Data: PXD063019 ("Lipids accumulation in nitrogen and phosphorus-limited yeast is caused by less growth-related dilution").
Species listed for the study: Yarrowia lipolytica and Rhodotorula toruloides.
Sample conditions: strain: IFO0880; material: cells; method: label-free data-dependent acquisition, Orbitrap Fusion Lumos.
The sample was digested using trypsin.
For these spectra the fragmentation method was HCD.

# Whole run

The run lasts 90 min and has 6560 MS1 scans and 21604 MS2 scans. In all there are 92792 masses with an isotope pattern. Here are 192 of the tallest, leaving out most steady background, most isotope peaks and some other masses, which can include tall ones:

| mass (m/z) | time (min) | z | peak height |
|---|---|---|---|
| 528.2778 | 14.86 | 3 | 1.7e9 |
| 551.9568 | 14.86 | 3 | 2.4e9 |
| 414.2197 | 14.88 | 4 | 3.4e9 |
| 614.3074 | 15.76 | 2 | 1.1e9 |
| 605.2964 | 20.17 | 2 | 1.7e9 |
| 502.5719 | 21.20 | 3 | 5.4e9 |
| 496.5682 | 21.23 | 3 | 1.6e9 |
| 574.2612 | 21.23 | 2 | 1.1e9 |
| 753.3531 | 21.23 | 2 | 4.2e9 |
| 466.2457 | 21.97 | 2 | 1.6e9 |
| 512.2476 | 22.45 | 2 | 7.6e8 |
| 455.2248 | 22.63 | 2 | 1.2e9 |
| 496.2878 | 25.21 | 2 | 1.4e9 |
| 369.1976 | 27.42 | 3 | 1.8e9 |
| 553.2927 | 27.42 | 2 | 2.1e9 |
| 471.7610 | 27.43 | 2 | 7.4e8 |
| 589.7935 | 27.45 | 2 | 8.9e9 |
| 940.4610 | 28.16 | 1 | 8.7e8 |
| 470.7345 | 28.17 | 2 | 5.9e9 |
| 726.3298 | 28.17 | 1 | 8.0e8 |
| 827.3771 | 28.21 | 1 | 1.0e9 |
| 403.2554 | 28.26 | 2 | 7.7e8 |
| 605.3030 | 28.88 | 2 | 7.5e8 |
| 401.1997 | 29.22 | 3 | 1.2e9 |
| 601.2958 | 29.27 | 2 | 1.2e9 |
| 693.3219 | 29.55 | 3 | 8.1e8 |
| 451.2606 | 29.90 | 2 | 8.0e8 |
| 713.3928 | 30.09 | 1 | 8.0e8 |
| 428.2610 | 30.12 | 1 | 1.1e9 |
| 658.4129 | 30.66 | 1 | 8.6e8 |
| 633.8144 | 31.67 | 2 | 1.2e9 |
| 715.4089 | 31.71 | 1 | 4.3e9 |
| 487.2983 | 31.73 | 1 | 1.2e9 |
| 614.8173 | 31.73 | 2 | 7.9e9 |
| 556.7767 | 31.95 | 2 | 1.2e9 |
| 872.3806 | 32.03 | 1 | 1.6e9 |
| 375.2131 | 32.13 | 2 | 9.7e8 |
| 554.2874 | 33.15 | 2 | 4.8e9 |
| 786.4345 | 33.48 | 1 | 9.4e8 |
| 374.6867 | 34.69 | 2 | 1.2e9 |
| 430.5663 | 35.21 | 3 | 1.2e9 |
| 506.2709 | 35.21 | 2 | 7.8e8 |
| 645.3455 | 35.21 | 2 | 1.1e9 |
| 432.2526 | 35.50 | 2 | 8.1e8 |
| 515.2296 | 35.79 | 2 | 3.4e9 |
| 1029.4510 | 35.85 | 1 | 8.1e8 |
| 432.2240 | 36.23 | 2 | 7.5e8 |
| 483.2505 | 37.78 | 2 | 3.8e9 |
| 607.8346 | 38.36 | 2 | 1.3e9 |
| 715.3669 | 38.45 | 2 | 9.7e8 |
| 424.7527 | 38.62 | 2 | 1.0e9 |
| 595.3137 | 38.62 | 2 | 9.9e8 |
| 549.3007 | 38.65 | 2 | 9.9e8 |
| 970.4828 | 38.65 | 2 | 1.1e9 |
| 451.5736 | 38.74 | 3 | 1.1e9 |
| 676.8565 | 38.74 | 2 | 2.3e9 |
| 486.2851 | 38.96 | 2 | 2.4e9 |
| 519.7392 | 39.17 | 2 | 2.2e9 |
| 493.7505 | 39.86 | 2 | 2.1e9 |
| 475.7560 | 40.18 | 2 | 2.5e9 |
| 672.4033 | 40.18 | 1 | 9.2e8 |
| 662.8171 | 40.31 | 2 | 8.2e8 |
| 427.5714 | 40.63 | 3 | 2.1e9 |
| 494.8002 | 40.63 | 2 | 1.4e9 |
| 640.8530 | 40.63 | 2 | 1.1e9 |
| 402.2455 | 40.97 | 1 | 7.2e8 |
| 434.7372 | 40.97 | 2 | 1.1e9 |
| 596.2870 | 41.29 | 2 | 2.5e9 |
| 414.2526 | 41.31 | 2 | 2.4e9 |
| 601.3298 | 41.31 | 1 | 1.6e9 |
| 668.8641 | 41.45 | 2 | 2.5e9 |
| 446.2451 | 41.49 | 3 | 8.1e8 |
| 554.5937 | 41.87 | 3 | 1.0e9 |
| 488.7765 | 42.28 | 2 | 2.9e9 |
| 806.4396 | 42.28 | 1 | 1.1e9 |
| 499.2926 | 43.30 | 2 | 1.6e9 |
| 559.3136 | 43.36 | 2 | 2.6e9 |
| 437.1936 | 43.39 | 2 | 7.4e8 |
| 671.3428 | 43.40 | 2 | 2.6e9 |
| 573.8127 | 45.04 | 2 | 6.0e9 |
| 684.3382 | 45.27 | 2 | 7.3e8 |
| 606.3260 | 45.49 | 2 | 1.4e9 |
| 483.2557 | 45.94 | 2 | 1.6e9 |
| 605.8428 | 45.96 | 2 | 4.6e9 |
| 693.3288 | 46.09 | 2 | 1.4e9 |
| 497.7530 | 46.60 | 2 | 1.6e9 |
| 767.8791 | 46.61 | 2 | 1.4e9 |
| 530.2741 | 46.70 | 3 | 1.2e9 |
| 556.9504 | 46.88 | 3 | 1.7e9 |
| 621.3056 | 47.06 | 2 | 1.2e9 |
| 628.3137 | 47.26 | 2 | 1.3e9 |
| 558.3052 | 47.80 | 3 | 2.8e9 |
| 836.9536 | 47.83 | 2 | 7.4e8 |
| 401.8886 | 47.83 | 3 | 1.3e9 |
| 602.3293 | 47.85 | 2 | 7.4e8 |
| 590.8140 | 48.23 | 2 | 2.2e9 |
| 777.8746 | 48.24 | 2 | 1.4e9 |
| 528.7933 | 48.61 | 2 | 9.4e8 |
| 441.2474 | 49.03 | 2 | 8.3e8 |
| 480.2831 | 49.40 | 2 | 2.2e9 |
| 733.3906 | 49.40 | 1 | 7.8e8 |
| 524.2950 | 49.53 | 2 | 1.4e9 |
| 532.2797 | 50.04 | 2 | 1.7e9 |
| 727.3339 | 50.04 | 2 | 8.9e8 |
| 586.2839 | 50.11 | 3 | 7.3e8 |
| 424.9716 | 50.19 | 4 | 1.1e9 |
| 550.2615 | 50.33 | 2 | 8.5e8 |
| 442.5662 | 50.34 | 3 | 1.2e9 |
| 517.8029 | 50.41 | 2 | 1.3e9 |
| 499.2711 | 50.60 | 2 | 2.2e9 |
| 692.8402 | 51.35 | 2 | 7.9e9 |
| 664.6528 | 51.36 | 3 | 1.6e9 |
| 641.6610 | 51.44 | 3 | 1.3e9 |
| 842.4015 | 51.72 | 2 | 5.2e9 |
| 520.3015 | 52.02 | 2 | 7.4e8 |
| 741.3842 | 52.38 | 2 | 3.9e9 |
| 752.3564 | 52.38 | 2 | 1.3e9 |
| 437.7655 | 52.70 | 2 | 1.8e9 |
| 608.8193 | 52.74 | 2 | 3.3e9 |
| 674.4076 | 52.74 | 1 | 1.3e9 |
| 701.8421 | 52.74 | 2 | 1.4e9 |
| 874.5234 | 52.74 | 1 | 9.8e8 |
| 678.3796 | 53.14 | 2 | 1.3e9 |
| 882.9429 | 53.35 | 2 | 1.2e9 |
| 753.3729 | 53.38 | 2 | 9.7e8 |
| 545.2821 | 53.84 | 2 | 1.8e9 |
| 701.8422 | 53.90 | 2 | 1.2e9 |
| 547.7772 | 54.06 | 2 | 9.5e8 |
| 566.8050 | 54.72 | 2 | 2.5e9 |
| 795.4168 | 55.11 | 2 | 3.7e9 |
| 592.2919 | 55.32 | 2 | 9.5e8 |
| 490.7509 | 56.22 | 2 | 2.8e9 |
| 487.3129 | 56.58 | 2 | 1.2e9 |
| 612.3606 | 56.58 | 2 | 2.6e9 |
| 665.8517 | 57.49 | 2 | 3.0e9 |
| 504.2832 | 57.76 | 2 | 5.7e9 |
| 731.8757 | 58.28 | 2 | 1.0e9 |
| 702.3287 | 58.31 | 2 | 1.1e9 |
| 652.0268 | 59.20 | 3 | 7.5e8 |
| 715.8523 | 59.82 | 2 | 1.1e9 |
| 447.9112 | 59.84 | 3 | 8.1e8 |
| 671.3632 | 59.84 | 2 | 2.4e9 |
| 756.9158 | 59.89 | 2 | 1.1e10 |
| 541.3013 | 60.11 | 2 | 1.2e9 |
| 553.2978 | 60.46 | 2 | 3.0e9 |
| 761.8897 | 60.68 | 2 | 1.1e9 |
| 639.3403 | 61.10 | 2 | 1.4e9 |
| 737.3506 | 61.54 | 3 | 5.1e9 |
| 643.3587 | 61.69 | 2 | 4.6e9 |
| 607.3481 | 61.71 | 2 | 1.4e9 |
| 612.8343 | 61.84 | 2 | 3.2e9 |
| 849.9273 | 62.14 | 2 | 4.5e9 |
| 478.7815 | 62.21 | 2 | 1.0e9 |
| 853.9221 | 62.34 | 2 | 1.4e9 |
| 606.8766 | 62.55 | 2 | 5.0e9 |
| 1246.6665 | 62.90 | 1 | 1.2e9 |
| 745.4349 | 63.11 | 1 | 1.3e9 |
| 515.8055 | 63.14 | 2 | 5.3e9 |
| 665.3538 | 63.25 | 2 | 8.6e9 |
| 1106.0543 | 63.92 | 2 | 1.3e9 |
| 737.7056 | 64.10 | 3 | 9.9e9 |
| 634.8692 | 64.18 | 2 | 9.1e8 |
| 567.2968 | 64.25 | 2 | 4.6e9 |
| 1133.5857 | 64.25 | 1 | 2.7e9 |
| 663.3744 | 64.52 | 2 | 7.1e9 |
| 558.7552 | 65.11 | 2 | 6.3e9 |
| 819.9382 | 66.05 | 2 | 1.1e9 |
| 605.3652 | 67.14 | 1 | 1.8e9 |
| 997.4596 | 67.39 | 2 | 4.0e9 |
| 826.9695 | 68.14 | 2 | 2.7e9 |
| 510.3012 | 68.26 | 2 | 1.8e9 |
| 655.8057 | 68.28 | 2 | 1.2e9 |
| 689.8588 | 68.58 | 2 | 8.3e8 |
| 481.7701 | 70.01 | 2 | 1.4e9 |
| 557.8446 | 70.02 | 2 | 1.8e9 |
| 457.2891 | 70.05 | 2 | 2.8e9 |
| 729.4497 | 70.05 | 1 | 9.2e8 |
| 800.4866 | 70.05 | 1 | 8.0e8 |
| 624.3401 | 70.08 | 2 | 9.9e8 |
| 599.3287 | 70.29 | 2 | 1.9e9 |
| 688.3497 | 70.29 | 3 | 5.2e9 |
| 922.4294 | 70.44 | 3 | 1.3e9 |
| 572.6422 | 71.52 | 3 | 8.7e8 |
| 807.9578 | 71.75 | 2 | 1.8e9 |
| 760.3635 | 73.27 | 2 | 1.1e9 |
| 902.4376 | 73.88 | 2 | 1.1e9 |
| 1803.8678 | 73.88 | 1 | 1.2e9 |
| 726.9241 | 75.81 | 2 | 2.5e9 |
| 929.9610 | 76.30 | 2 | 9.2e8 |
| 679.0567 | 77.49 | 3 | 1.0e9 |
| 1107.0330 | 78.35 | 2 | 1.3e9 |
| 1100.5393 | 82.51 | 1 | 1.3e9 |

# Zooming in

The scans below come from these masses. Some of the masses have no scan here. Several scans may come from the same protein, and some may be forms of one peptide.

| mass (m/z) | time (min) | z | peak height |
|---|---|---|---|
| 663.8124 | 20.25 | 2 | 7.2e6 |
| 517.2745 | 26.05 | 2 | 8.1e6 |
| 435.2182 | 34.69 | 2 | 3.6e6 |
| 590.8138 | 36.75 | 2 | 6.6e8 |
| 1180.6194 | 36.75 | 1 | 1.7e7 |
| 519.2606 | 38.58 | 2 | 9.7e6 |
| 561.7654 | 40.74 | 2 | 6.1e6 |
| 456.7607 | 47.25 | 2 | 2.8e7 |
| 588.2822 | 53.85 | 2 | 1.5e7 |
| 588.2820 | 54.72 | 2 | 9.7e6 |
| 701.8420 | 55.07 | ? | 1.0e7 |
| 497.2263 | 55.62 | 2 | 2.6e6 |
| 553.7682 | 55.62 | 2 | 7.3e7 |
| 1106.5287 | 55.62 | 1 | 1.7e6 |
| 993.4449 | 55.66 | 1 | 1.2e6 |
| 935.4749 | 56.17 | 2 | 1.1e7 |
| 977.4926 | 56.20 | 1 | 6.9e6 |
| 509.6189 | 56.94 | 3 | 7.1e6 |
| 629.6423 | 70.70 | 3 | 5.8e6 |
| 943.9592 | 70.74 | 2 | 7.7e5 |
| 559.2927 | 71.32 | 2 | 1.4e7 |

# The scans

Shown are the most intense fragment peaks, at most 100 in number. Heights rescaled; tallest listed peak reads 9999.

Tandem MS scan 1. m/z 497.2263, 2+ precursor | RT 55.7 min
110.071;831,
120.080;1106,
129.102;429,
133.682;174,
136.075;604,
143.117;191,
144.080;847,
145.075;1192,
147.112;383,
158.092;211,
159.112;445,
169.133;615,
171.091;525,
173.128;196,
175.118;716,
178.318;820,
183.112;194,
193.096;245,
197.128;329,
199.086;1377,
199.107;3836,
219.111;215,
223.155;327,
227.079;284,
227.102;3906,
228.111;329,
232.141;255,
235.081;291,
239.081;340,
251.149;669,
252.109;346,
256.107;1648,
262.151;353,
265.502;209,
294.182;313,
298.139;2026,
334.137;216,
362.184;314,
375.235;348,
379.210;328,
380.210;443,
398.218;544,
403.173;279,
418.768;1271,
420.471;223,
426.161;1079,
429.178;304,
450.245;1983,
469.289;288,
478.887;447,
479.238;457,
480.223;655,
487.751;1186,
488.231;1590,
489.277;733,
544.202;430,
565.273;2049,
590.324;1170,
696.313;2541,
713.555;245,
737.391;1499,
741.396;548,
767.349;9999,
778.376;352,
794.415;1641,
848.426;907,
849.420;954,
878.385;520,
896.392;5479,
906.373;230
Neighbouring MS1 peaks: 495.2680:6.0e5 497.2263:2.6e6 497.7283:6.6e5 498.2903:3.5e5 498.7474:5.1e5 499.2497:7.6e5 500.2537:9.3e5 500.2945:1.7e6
Matched peaks:
120.08  Imm-F
158.09  y1-NH3
175.12  y1
199.11  a2
219.11  int AF
227.10  b2
232.14  y2
298.14  b3
334.14  int DAF
362.18  y3-NH3
379.21  y3
429.18  b4
450.25  y4
544.20  b5
565.27  y5
696.31  y6
767.35  y7
878.39  y8-H2O
896.39  y8
Best candidate: PEAMDAFGR, 0.99
Source protein: Cns1/TTC4 wheel domain-containing protein (AAT19DRAFT_10357, A0A2T0A0H6)

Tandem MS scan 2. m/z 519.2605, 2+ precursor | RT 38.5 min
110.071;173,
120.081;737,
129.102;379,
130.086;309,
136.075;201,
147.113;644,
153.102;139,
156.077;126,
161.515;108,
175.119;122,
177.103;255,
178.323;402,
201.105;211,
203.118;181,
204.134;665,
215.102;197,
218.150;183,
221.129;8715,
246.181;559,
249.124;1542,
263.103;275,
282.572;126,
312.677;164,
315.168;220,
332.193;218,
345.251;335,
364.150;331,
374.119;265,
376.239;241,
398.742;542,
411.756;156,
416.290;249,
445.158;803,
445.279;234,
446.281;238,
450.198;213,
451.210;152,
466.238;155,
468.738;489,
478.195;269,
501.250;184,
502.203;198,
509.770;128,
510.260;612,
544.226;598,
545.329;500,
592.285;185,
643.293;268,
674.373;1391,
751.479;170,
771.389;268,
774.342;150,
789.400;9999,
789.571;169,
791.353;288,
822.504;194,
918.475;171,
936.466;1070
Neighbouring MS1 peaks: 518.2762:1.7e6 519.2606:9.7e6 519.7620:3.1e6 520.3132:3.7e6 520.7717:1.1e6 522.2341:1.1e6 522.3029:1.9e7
Matched peaks:
120.08  Imm-F
129.10  y1-H2O
130.09  y1-NH3
147.11  y1
221.13  a2
246.18  y2
249.12  b2
263.10  int FD
345.25  y3
364.15  b3
374.12  int DEE
416.29  y4
445.16  int DEEA
468.74  y8(2+)
510.26  precursor-H2O(2+)
545.33  y5
674.37  y6
771.39  y7-H2O
789.40  y7
936.47  y8
Best candidate: TFDEEAVVK, 0.99
Source protein: Sperm nuclear basic protein PL-I isoform PLIb (FGENESH: predicted gene_1.677, A0A0K3CCE6)

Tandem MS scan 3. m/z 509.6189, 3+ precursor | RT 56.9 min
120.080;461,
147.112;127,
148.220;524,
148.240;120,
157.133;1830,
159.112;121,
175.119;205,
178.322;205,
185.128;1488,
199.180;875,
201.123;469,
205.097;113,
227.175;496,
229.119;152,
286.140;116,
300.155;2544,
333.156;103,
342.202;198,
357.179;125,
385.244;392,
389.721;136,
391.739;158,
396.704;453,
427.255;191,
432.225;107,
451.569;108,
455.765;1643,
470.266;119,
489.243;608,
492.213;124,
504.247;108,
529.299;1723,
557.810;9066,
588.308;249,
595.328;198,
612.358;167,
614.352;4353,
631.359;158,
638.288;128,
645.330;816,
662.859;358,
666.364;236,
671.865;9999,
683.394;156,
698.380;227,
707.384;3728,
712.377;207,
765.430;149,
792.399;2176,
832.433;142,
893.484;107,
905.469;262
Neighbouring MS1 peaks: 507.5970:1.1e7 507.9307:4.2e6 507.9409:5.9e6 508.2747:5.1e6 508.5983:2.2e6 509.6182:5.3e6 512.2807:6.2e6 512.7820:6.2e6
Matched peaks:
120.08  Imm-F
157.13  a2
175.12  y1
185.13  b2
201.12  int DL-CO
205.10  int GF
229.12  int DL
286.14  int DLG
300.16  b3
333.16  int GFGA
342.20  y6(2+)
357.18  int ADLG
391.74  y7(2+)
427.26  y8(2+)
455.77  y9(2+)
470.27  b5
529.30  y10(2+)
557.81  y11(2+)
595.33  y5-NH3
612.36  y5
614.35  y12(2+)
662.86  y13-H2O(2+)
666.36  y6-NH3
671.87  y13(2+)
683.39  y6
698.38  y14-H2O(2+)
707.38  y14(2+)
765.43  y7-NH3
Best candidate: LADLGFGAVAPRPSR, 0.99
Source protein: FGENESH: predicted gene_6.475 protein (FGENESH: predicted gene_6.475, A0A0K3CGH3)

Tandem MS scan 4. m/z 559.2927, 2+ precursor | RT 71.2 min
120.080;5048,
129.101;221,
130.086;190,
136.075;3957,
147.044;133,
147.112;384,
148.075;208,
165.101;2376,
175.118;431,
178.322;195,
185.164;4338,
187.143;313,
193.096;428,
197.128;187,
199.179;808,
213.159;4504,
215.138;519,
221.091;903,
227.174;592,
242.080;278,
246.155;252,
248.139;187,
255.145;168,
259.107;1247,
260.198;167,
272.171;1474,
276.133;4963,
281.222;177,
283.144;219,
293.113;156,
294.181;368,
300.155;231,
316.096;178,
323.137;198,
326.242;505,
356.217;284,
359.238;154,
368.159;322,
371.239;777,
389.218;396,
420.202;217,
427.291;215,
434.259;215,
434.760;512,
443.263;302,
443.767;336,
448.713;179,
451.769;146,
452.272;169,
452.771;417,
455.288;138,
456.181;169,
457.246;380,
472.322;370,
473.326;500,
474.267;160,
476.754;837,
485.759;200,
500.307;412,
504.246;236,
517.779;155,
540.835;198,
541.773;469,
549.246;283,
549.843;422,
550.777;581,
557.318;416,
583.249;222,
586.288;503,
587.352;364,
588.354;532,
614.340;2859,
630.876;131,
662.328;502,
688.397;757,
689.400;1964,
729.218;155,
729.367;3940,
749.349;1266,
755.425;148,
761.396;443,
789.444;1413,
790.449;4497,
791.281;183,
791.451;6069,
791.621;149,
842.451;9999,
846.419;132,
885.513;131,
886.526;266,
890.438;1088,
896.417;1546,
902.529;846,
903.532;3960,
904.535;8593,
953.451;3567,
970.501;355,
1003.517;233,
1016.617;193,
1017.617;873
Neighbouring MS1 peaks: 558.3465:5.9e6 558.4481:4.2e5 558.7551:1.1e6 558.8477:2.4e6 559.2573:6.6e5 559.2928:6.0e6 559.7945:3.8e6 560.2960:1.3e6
Matched peaks:
120.08  Imm-F
175.12  y1
248.14  a2
255.15  y2-NH3
259.11  b2-NH3
272.17  y2
276.13  b2
371.24  y3
389.22  b3
476.75  y8-H2O(2+)
485.76  y8(2+)
504.25  b4
550.78  precursor-NH3(2+)
557.32  y4
614.34  y5
729.37  y6
842.45  y7
846.42  b7
970.50  y8
Best candidate: FQLDGWVPR, 0.99
Source protein: Ubiquitin carboxyl-terminal hydrolase (FGENESH: predicted gene_7.236, A0A0K3CHM8)
Likely also present: VLITTDLLAR [z=2] - b2 213.16, y2 246.16, b3 326.24, y3 359.24, b4 427.29, y4 472.32, y5 587.35, y6 688.40, y7 789.44, y8 902.53

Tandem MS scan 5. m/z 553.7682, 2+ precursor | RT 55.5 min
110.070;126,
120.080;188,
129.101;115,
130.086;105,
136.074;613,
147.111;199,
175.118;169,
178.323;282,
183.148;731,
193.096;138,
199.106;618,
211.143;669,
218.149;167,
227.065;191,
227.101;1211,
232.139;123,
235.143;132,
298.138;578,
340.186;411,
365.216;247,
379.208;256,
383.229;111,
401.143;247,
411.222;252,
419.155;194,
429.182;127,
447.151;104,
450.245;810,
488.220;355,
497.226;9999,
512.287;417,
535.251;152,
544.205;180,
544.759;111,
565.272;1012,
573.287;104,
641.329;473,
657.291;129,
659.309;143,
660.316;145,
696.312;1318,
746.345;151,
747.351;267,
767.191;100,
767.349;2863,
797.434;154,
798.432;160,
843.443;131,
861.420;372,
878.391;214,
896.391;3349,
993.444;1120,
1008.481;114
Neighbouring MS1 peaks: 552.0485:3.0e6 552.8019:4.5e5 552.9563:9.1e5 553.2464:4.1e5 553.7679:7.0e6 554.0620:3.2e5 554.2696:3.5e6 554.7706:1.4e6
Against scan 1, the neutral mass is about 113.08 Da heavier. The two peak together, so the shorter may have broken off the longer in the ion source. Recurring here: scan 1's y1, y2, y3, y4, y5, y6, y7 and y8. Shifted by that mass: that scan's b2 to 340.19 (b3 here), b3 to 411.22 (b4 here), b5 to 657.29 (b6 here).
Matched peaks:
120.08  Imm-F
175.12  y1
183.15  a2
199.11  int PE-CO
211.14  b2
227.10  int PE
232.14  y2
298.14  int PEA
340.19  b3
379.21  y3
383.23  a4
411.22  b4
429.18  int PEAM
447.15  int EAMD
450.25  y4
488.22  y9-H2O(2+)
497.23  y9(2+)
544.21  int PEAMD
544.76  precursor-H2O(2+)
565.27  y5
657.29  b6
696.31  y6
767.35  y7
896.39  y8
993.44  y9
Best candidate: LPEAMDAFGR, 0.99
Source protein: Cns1/TTC4 wheel domain-containing protein (AAT19DRAFT_10357, A0A2T0A0H6)

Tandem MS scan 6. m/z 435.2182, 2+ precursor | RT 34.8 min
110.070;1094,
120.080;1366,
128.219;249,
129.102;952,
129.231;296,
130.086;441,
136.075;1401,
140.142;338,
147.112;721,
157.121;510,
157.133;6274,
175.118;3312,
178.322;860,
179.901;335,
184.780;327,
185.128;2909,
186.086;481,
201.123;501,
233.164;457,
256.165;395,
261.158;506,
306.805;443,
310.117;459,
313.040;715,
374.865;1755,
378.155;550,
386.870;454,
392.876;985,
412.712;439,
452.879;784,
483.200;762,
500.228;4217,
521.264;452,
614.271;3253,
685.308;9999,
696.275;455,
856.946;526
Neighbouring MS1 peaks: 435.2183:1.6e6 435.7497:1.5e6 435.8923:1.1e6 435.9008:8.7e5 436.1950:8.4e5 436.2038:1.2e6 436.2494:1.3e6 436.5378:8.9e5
Matched peaks:
157.13  a2
175.12  y1
185.13  b2
186.09  int AN
256.17  b3
483.20  y3-NH3
500.23  y3
614.27  y4
685.31  y5
Best candidate: ALANPC[+125.0477]R, 0.55 or something else, 0.45
Source protein: BY PROTMAP: gi|647400664|emb|CDR46331.1| RHTO0S12e03180g1_1 [Rhodosporidium toruloides] (FGENESH: predicted gene_14.133, A0A0K3CPV3), if the peptide is right

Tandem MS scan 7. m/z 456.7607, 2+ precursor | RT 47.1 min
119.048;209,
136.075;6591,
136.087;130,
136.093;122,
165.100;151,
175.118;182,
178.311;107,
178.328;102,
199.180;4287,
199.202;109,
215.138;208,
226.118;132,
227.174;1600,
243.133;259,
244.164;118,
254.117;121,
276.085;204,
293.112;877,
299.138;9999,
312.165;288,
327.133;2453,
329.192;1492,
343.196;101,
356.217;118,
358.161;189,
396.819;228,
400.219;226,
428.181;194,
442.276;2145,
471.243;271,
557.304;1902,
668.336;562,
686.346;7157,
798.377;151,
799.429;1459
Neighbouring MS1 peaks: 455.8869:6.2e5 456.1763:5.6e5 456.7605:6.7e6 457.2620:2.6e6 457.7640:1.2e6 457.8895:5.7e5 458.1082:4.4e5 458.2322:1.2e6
Matched peaks:
175.12  y1
199.18  a2
215.14  int LE-CO
227.17  b2
243.13  int LE
312.17  y3-NH3
329.19  y3
356.22  b3
358.16  int LED
400.22  y7(2+)
442.28  y4
471.24  b4
557.30  y5
668.34  y6-H2O
686.35  y6
799.43  y7
Best candidate: LLEDLPGR, 0.99
Source protein: Sperm nuclear basic protein PL-I isoform PLIb (FGENESH: predicted gene_1.677, A0A0K3CCE6)

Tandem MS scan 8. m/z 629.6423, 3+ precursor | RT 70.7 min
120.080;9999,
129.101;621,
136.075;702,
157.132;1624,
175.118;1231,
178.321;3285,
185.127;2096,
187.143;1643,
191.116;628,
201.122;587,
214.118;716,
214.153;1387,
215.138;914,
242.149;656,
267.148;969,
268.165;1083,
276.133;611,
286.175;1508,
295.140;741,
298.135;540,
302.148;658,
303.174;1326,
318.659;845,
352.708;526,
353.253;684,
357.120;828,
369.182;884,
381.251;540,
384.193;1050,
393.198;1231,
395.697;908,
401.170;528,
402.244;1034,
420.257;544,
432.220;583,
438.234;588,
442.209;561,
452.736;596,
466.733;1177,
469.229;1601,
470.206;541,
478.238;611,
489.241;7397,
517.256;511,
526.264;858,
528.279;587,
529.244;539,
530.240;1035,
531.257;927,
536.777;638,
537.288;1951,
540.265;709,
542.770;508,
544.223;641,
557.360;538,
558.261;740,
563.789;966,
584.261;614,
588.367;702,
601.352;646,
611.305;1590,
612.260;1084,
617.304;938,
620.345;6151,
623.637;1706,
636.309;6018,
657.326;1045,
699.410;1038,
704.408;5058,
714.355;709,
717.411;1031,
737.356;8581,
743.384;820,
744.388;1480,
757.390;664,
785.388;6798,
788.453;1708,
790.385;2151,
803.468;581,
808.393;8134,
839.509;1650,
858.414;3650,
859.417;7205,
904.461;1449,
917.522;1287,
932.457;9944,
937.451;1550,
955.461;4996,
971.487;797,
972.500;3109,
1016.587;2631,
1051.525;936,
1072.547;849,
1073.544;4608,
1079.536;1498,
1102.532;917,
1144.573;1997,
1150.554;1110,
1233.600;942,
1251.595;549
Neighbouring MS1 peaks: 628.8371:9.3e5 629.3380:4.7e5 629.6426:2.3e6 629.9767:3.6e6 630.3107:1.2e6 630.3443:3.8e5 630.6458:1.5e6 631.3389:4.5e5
Matched peaks:
120.08  Imm-F
175.12  y1
201.12  int TV
276.13  int GAF
318.66  y5(2+)
369.18  y6(2+)
384.19  b8-H2O(2+)
393.20  b8(2+)
395.70  y7-H2O(2+)
432.22  y3
466.73  b9(2+)
469.23  y8-H2O(2+)
478.24  y8(2+)
489.24  y4
531.26  b10-H2O(2+)
540.27  b10(2+)
542.77  y9-H2O(2+)
558.26  b5
617.30  b12-H2O(2+)
623.64  precursor-H2O(3+)
636.31  y5
657.33  b6
714.36  b7
737.36  y6
757.39  a8
785.39  b8
790.39  y7-H2O
808.39  y7
904.46  a9
932.46  b9
937.45  y8-H2O
955.46  y8
1051.53  a10
1079.54  b10
1102.53  y9
1150.55  b11
1233.60  b12-H2O
1251.60  b12
Best candidate: ERNGTVGAFFATFGQER, 0.99
Source protein: BY PROTMAP: gi|647400664|emb|CDR46331.1| RHTO0S12e03180g1_1 [Rhodosporidium toruloides] (FGENESH: predicted gene_14.133, A0A0K3CPV3)

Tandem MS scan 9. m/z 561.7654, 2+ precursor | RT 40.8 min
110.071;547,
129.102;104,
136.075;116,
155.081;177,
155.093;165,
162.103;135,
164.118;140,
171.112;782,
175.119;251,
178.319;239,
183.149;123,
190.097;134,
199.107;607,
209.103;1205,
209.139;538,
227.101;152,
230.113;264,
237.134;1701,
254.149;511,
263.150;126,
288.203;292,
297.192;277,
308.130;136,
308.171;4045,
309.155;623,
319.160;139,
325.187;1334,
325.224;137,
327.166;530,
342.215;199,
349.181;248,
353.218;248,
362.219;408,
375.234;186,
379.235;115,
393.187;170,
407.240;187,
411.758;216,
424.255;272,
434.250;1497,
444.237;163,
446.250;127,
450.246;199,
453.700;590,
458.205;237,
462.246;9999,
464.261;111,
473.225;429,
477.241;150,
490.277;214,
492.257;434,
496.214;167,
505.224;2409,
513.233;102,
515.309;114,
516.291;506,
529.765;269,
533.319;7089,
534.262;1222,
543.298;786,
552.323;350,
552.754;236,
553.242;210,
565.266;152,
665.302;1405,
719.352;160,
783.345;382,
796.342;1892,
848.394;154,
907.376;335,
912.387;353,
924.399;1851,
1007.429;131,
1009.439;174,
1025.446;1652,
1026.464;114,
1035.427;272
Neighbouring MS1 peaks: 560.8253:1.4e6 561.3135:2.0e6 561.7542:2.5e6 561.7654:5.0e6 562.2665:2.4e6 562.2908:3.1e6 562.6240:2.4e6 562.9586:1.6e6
Relative to scan 5, the neutral mass is about 15.99 Da heavier. Recurring here: that scan's y1 and y4. Moved by the same mass, divided by the ion's charge: that scan's y7 to 783.35, y8 to 912.39, y9 to 1009.44, y9(2+) to 505.22.
Matched peaks:
175.12  y1
183.15  a2
450.25  y4
473.23  y9-CH4SO(2+)
496.21  y9-H2O(2+)
505.22  y9(2+)
529.77  precursor-CH4SO(2+)
783.35  y7
848.39  y8-CH4SO
912.39  y8
1009.44  y9
Best candidate: LPEAM[+15.9949]DAFGR, 0.90
Source protein: Cns1/TTC4 wheel domain-containing protein (AAT19DRAFT_10357, A0A2T0A0H6)

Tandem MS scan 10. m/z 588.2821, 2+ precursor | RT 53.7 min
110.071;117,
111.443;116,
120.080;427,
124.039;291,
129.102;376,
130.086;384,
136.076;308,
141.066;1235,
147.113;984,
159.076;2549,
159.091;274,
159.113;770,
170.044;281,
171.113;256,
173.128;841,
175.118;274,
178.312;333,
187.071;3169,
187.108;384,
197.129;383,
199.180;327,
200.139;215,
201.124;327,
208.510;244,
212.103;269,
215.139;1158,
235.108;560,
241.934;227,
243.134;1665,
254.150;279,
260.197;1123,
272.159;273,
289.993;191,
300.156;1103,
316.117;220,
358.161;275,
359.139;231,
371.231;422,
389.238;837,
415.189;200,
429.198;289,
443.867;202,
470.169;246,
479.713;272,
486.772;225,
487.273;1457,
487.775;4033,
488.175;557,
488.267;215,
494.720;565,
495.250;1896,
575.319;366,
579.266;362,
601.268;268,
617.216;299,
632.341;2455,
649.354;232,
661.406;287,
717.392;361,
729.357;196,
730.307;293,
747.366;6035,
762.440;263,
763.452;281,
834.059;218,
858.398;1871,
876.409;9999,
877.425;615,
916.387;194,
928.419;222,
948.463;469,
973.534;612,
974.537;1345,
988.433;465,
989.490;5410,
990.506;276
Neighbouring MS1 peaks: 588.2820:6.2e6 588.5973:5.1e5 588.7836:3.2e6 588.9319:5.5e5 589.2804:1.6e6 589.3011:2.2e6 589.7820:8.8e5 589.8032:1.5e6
Matched peaks:
129.10  y1-H2O
130.09  y1-NH3
147.11  y1
159.08  a2
159.09  Imm-W
187.07  b2
215.14  int EI-CO
243.13  int EI
260.20  y2
272.16  a3
300.16  b3
358.16  int IED
371.23  y3-H2O
389.24  y3
429.20  b4
488.18  int EDGW
495.25  y8(2+)
575.32  y4
632.34  y5
729.36  y6-H2O
747.37  y6
858.40  y7-H2O
876.41  y7
989.49  y8
Best candidate: GEIEDGWELK, 0.95
Source protein: Cns1/TTC4 wheel domain-containing protein (AAT19DRAFT_10357, A0A2T0A0H6)

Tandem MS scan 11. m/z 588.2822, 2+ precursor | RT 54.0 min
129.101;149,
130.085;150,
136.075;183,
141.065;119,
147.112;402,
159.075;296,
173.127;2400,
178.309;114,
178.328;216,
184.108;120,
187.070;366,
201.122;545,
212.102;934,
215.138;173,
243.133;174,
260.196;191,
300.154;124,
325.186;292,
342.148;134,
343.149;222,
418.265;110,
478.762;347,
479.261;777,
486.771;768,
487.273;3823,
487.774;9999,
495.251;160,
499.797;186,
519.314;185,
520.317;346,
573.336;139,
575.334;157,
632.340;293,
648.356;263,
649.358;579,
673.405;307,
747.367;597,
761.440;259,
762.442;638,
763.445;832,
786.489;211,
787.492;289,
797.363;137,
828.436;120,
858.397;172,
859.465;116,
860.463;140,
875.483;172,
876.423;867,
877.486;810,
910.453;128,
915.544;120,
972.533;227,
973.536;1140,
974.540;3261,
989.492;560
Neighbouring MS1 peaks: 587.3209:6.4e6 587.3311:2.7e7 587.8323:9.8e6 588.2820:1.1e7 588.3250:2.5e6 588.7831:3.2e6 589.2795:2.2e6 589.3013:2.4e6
The same precursor as scan 10 and at about the same time. Shared peaks include scan 10's b2, b3, y1, y2, y5, y6, y8 and y8(2+).
Matched peaks:
129.10  y1-H2O
130.09  y1-NH3
147.11  y1
159.08  a2
187.07  b2
260.20  y2
300.15  b3
495.25  y8(2+)
632.34  y5
747.37  y6
858.40  y7-H2O
989.49  y8
Best candidate: GEIEDGWELK, 0.85 or something else, 0.15
Source protein: Cns1/TTC4 wheel domain-containing protein (AAT19DRAFT_10357, A0A2T0A0H6)
Likely also present: SLPNIETSALK [z=2] - b2 201.12, y4 418.27, y5 519.31, y6 648.36, y7 761.44, y8 875.48, y9 972.53

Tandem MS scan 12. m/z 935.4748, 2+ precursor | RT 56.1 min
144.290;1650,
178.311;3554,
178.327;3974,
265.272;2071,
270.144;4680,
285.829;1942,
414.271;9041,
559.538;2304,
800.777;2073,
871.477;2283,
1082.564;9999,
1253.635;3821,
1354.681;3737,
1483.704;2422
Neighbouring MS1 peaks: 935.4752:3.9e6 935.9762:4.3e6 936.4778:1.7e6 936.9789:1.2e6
Matched peaks:
270.14  b3-H2O
414.27  y4
1082.56  y10
1253.64  y12
1354.68  y13
1483.70  y14
Best candidate: STVVETGNPEAELEPGLK, 0.90
Source protein: Rab GDP dissociation inhibitor (FGENESH: predicted gene_5.452, A0A0K3CII9)

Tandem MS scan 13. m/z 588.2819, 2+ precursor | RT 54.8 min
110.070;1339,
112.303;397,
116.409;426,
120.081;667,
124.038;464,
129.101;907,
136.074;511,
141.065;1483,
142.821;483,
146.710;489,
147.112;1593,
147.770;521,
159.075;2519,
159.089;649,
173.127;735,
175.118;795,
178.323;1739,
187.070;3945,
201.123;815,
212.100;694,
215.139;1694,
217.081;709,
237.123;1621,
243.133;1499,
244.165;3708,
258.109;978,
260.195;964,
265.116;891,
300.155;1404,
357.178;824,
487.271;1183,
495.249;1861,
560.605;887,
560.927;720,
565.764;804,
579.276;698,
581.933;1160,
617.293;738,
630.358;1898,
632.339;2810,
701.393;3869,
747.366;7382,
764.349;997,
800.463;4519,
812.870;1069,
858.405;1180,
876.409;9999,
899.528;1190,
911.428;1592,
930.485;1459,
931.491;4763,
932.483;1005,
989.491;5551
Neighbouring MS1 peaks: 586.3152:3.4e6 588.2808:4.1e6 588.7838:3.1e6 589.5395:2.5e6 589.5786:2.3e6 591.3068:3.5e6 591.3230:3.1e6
Same precursor as scan 10. Recurring here: scan 10's b3, y1, y2, y5, y6, y7, y8 and y8(2+).
Matched peaks:
129.10  y1-H2O
147.11  y1
159.08  a2
159.09  Imm-W
187.07  b2
215.14  int EI-CO
243.13  int EI
260.20  y2
300.16  b3
495.25  y8(2+)
579.28  precursor-H2O(2+)
632.34  y5
747.37  y6
858.41  y7-H2O
876.41  y7
989.49  y8
Best candidate: GEIEDGWELK, 0.65 or GELEDGWELK, 0.30 or ADLEDWLGEK, 0.05
Source protein: Cns1/TTC4 wheel domain-containing protein (AAT19DRAFT_10357, A0A2T0A0H6)

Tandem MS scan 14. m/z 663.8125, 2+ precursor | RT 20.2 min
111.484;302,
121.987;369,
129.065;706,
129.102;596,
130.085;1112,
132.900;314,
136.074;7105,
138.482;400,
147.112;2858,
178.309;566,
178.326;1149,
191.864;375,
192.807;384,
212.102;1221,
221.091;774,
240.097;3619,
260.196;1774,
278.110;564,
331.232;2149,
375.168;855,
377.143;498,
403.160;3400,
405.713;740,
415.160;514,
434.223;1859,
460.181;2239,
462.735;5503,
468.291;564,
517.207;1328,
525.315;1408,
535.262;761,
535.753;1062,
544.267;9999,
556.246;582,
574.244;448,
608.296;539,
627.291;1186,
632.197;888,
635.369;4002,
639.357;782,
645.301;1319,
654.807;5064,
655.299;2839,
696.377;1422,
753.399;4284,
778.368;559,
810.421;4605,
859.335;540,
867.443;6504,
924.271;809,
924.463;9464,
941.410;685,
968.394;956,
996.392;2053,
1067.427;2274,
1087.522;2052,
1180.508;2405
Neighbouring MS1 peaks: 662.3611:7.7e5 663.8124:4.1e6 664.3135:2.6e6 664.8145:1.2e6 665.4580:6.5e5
Matched peaks:
129.10  y1-H2O
130.09  y1-NH3
136.07  Imm-Y
147.11  y1
212.10  a2
221.09  int YG
240.10  b2
260.20  y2
331.23  y3
375.17  a3
403.16  b3
405.71  y9(2+)
434.22  y10(2+)
460.18  b4
462.74  y11(2+)
468.29  y4
517.21  b5
525.32  y5
535.75  y12-NH3(2+)
544.27  y12(2+)
608.30  y13(2+)
639.36  y6
654.81  precursor-H2O(2+)
655.30  precursor-NH3(2+)
696.38  y7
753.40  y8
810.42  y9
859.34  b10
867.44  y10
924.46  y11
968.39  a11
996.39  b11
1067.43  b12
1087.52  y12
1180.51  b13
Best candidate: [-17.0265]-QQYGGGGGNGHALK, 0.99
Source protein: Ubiquitin carboxyl-terminal hydrolase (FGENESH: predicted gene_7.236, A0A0K3CHM8)

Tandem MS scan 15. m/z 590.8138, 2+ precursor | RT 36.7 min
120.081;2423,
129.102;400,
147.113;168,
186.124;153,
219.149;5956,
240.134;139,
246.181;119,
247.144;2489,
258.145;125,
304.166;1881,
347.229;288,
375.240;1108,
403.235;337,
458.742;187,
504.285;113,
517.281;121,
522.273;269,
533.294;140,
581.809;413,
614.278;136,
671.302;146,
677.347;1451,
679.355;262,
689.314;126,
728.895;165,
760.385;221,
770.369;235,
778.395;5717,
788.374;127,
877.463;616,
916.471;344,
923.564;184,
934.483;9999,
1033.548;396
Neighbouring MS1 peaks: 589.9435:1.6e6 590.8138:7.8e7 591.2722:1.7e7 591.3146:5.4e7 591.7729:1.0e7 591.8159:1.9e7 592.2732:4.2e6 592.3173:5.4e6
Matched peaks:
120.08  Imm-F
129.10  y1-H2O
147.11  y1
219.15  a2
240.13  int GVT-H2O
246.18  y2
247.14  b2
258.15  int GVT
304.17  b3
347.23  y3
375.24  a4
403.24  b4
458.74  y10-H2O(2+)
504.29  b5
517.28  y11(2+)
533.29  y5
581.81  precursor-H2O(2+)
677.35  y7
760.39  y8-H2O
778.40  y8
877.46  y9
916.47  y10-H2O
934.48  y10
1033.55  y11
Best candidate: FVGVTSGGETVK, 0.99
Source protein: Rab GDP dissociation inhibitor (FGENESH: predicted gene_5.452, A0A0K3CII9)

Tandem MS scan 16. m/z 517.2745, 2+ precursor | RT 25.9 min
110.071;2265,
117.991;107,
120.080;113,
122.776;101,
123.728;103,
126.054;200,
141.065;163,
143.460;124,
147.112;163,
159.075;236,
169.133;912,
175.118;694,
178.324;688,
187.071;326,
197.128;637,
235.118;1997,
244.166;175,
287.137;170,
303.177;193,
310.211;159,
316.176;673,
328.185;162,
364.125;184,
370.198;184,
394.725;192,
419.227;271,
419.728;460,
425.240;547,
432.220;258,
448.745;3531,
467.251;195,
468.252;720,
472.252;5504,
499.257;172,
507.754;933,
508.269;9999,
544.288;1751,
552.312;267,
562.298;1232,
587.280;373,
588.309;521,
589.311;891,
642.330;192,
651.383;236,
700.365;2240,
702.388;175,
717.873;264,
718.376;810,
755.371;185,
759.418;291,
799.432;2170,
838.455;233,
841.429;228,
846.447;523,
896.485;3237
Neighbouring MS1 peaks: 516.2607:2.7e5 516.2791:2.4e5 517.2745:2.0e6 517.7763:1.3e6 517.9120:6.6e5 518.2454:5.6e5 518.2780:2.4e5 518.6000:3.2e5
Matched peaks:
110.07  Imm-H
169.13  int PV-CO
175.12  y1
197.13  int PV
235.12  b2
287.14  y2-NH3
310.21  int PVL
316.18  b3-H2O
328.19  int VLD
425.24  int PVLD
448.75  y8(2+)
472.25  y4
508.27  precursor-H2O(2+)
544.29  b5-H2O
562.30  b5
587.28  y5
700.37  y6
799.43  y7
841.43  b8-H2O
896.49  y8
Best candidate: HPVLDPAER, 0.99
Source protein: Uncharacterized protein (FGENESH: predicted gene_7.122, A0A0K3CKZ6)

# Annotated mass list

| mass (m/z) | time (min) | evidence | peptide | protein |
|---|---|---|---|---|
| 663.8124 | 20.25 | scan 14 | [-17.0265]-QQYGGGGGNGHALK | Ubiquitin carboxyl-terminal hydrolase (A0A0K3CHM8) |
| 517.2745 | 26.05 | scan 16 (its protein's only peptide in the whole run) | HPVLDPAER | Uncharacterized protein (A0A0K3CKZ6) (rests on one peptide) |
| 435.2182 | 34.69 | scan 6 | ALANPC[+125.0477]R (uncertain) | BY PROTMAP: gi|647400664|emb|CDR46331.1| RHTO0S12e03180g1_1 [Rhodosporidium toruloides] (A0A0K3CPV3), if the peptide is right |
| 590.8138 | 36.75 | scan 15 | FVGVTSGGETVK | Rab GDP dissociation inhibitor (A0A0K3CII9) |
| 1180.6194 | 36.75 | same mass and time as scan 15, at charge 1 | FVGVTSGGETVK | Rab GDP dissociation inhibitor (A0A0K3CII9) |
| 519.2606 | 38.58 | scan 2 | TFDEEAVVK | Sperm nuclear basic protein PL-I isoform PLIb (A0A0K3CCE6) |
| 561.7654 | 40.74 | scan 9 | LPEAM[+15.9949]DAFGR | Cns1/TTC4 wheel domain-containing protein (A0A2T0A0H6) |
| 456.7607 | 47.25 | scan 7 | LLEDLPGR | Sperm nuclear basic protein PL-I isoform PLIb (A0A0K3CCE6) |
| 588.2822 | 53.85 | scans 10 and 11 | GEIEDGWELK | Cns1/TTC4 wheel domain-containing protein (A0A2T0A0H6) |
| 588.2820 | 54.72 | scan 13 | GEIEDGWELK (I or L uncertain) | Cns1/TTC4 wheel domain-containing protein (A0A2T0A0H6) |
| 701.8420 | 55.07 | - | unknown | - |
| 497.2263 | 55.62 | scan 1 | PEAMDAFGR | Cns1/TTC4 wheel domain-containing protein (A0A2T0A0H6) |
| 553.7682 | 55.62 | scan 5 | LPEAMDAFGR | Cns1/TTC4 wheel domain-containing protein (A0A2T0A0H6) |
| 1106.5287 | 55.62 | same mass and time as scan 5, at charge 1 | LPEAMDAFGR | Cns1/TTC4 wheel domain-containing protein (A0A2T0A0H6) |
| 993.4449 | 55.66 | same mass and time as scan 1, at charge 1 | PEAMDAFGR | Cns1/TTC4 wheel domain-containing protein (A0A2T0A0H6) |
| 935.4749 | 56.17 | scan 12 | STVVETGNPEAELEPGLK | Rab GDP dissociation inhibitor (A0A0K3CII9) |
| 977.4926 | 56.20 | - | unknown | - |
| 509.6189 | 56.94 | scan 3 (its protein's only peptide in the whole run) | LADLGFGAVAPRPSR | FGENESH: predicted gene_6.475 protein (A0A0K3CGH3) (rests on one peptide) |
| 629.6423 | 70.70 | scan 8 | ERNGTVGAFFATFGQER | BY PROTMAP: gi|647400664|emb|CDR46331.1| RHTO0S12e03180g1_1 [Rhodosporidium toruloides] (A0A0K3CPV3) |
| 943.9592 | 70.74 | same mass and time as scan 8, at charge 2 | ERNGTVGAFFATFGQER | BY PROTMAP: gi|647400664|emb|CDR46331.1| RHTO0S12e03180g1_1 [Rhodosporidium toruloides] (A0A0K3CPV3) |
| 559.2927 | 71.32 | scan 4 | FQLDGWVPR | Ubiquitin carboxyl-terminal hydrolase (A0A0K3CHM8) |

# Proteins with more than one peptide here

- Scans 1, 5, 9, 10, 11 and 13: 3 peptides of Cns1/TTC4 wheel domain-containing protein (AAT19DRAFT_10357, A0A2T0A0H6). These scans cover residues 202-211 and 406-415 of its 450 residues.
- Scans 2 and 7: 2 peptides of Sperm nuclear basic protein PL-I isoform PLIb (FGENESH: predicted gene_1.677, A0A0K3CCE6). These scans cover residues 15-22 and 196-204 of its 239 residues.
- Scans 4 and 14: 2 peptides of Ubiquitin carboxyl-terminal hydrolase (FGENESH: predicted gene_7.236, A0A0K3CHM8). These scans cover residues 223-236 and 580-588 of its 840 residues.
- Scans 12 and 15: 2 peptides of Rab GDP dissociation inhibitor (FGENESH: predicted gene_5.452, A0A0K3CII9). These scans cover residues 264-275 and 364-381 of its 452 residues.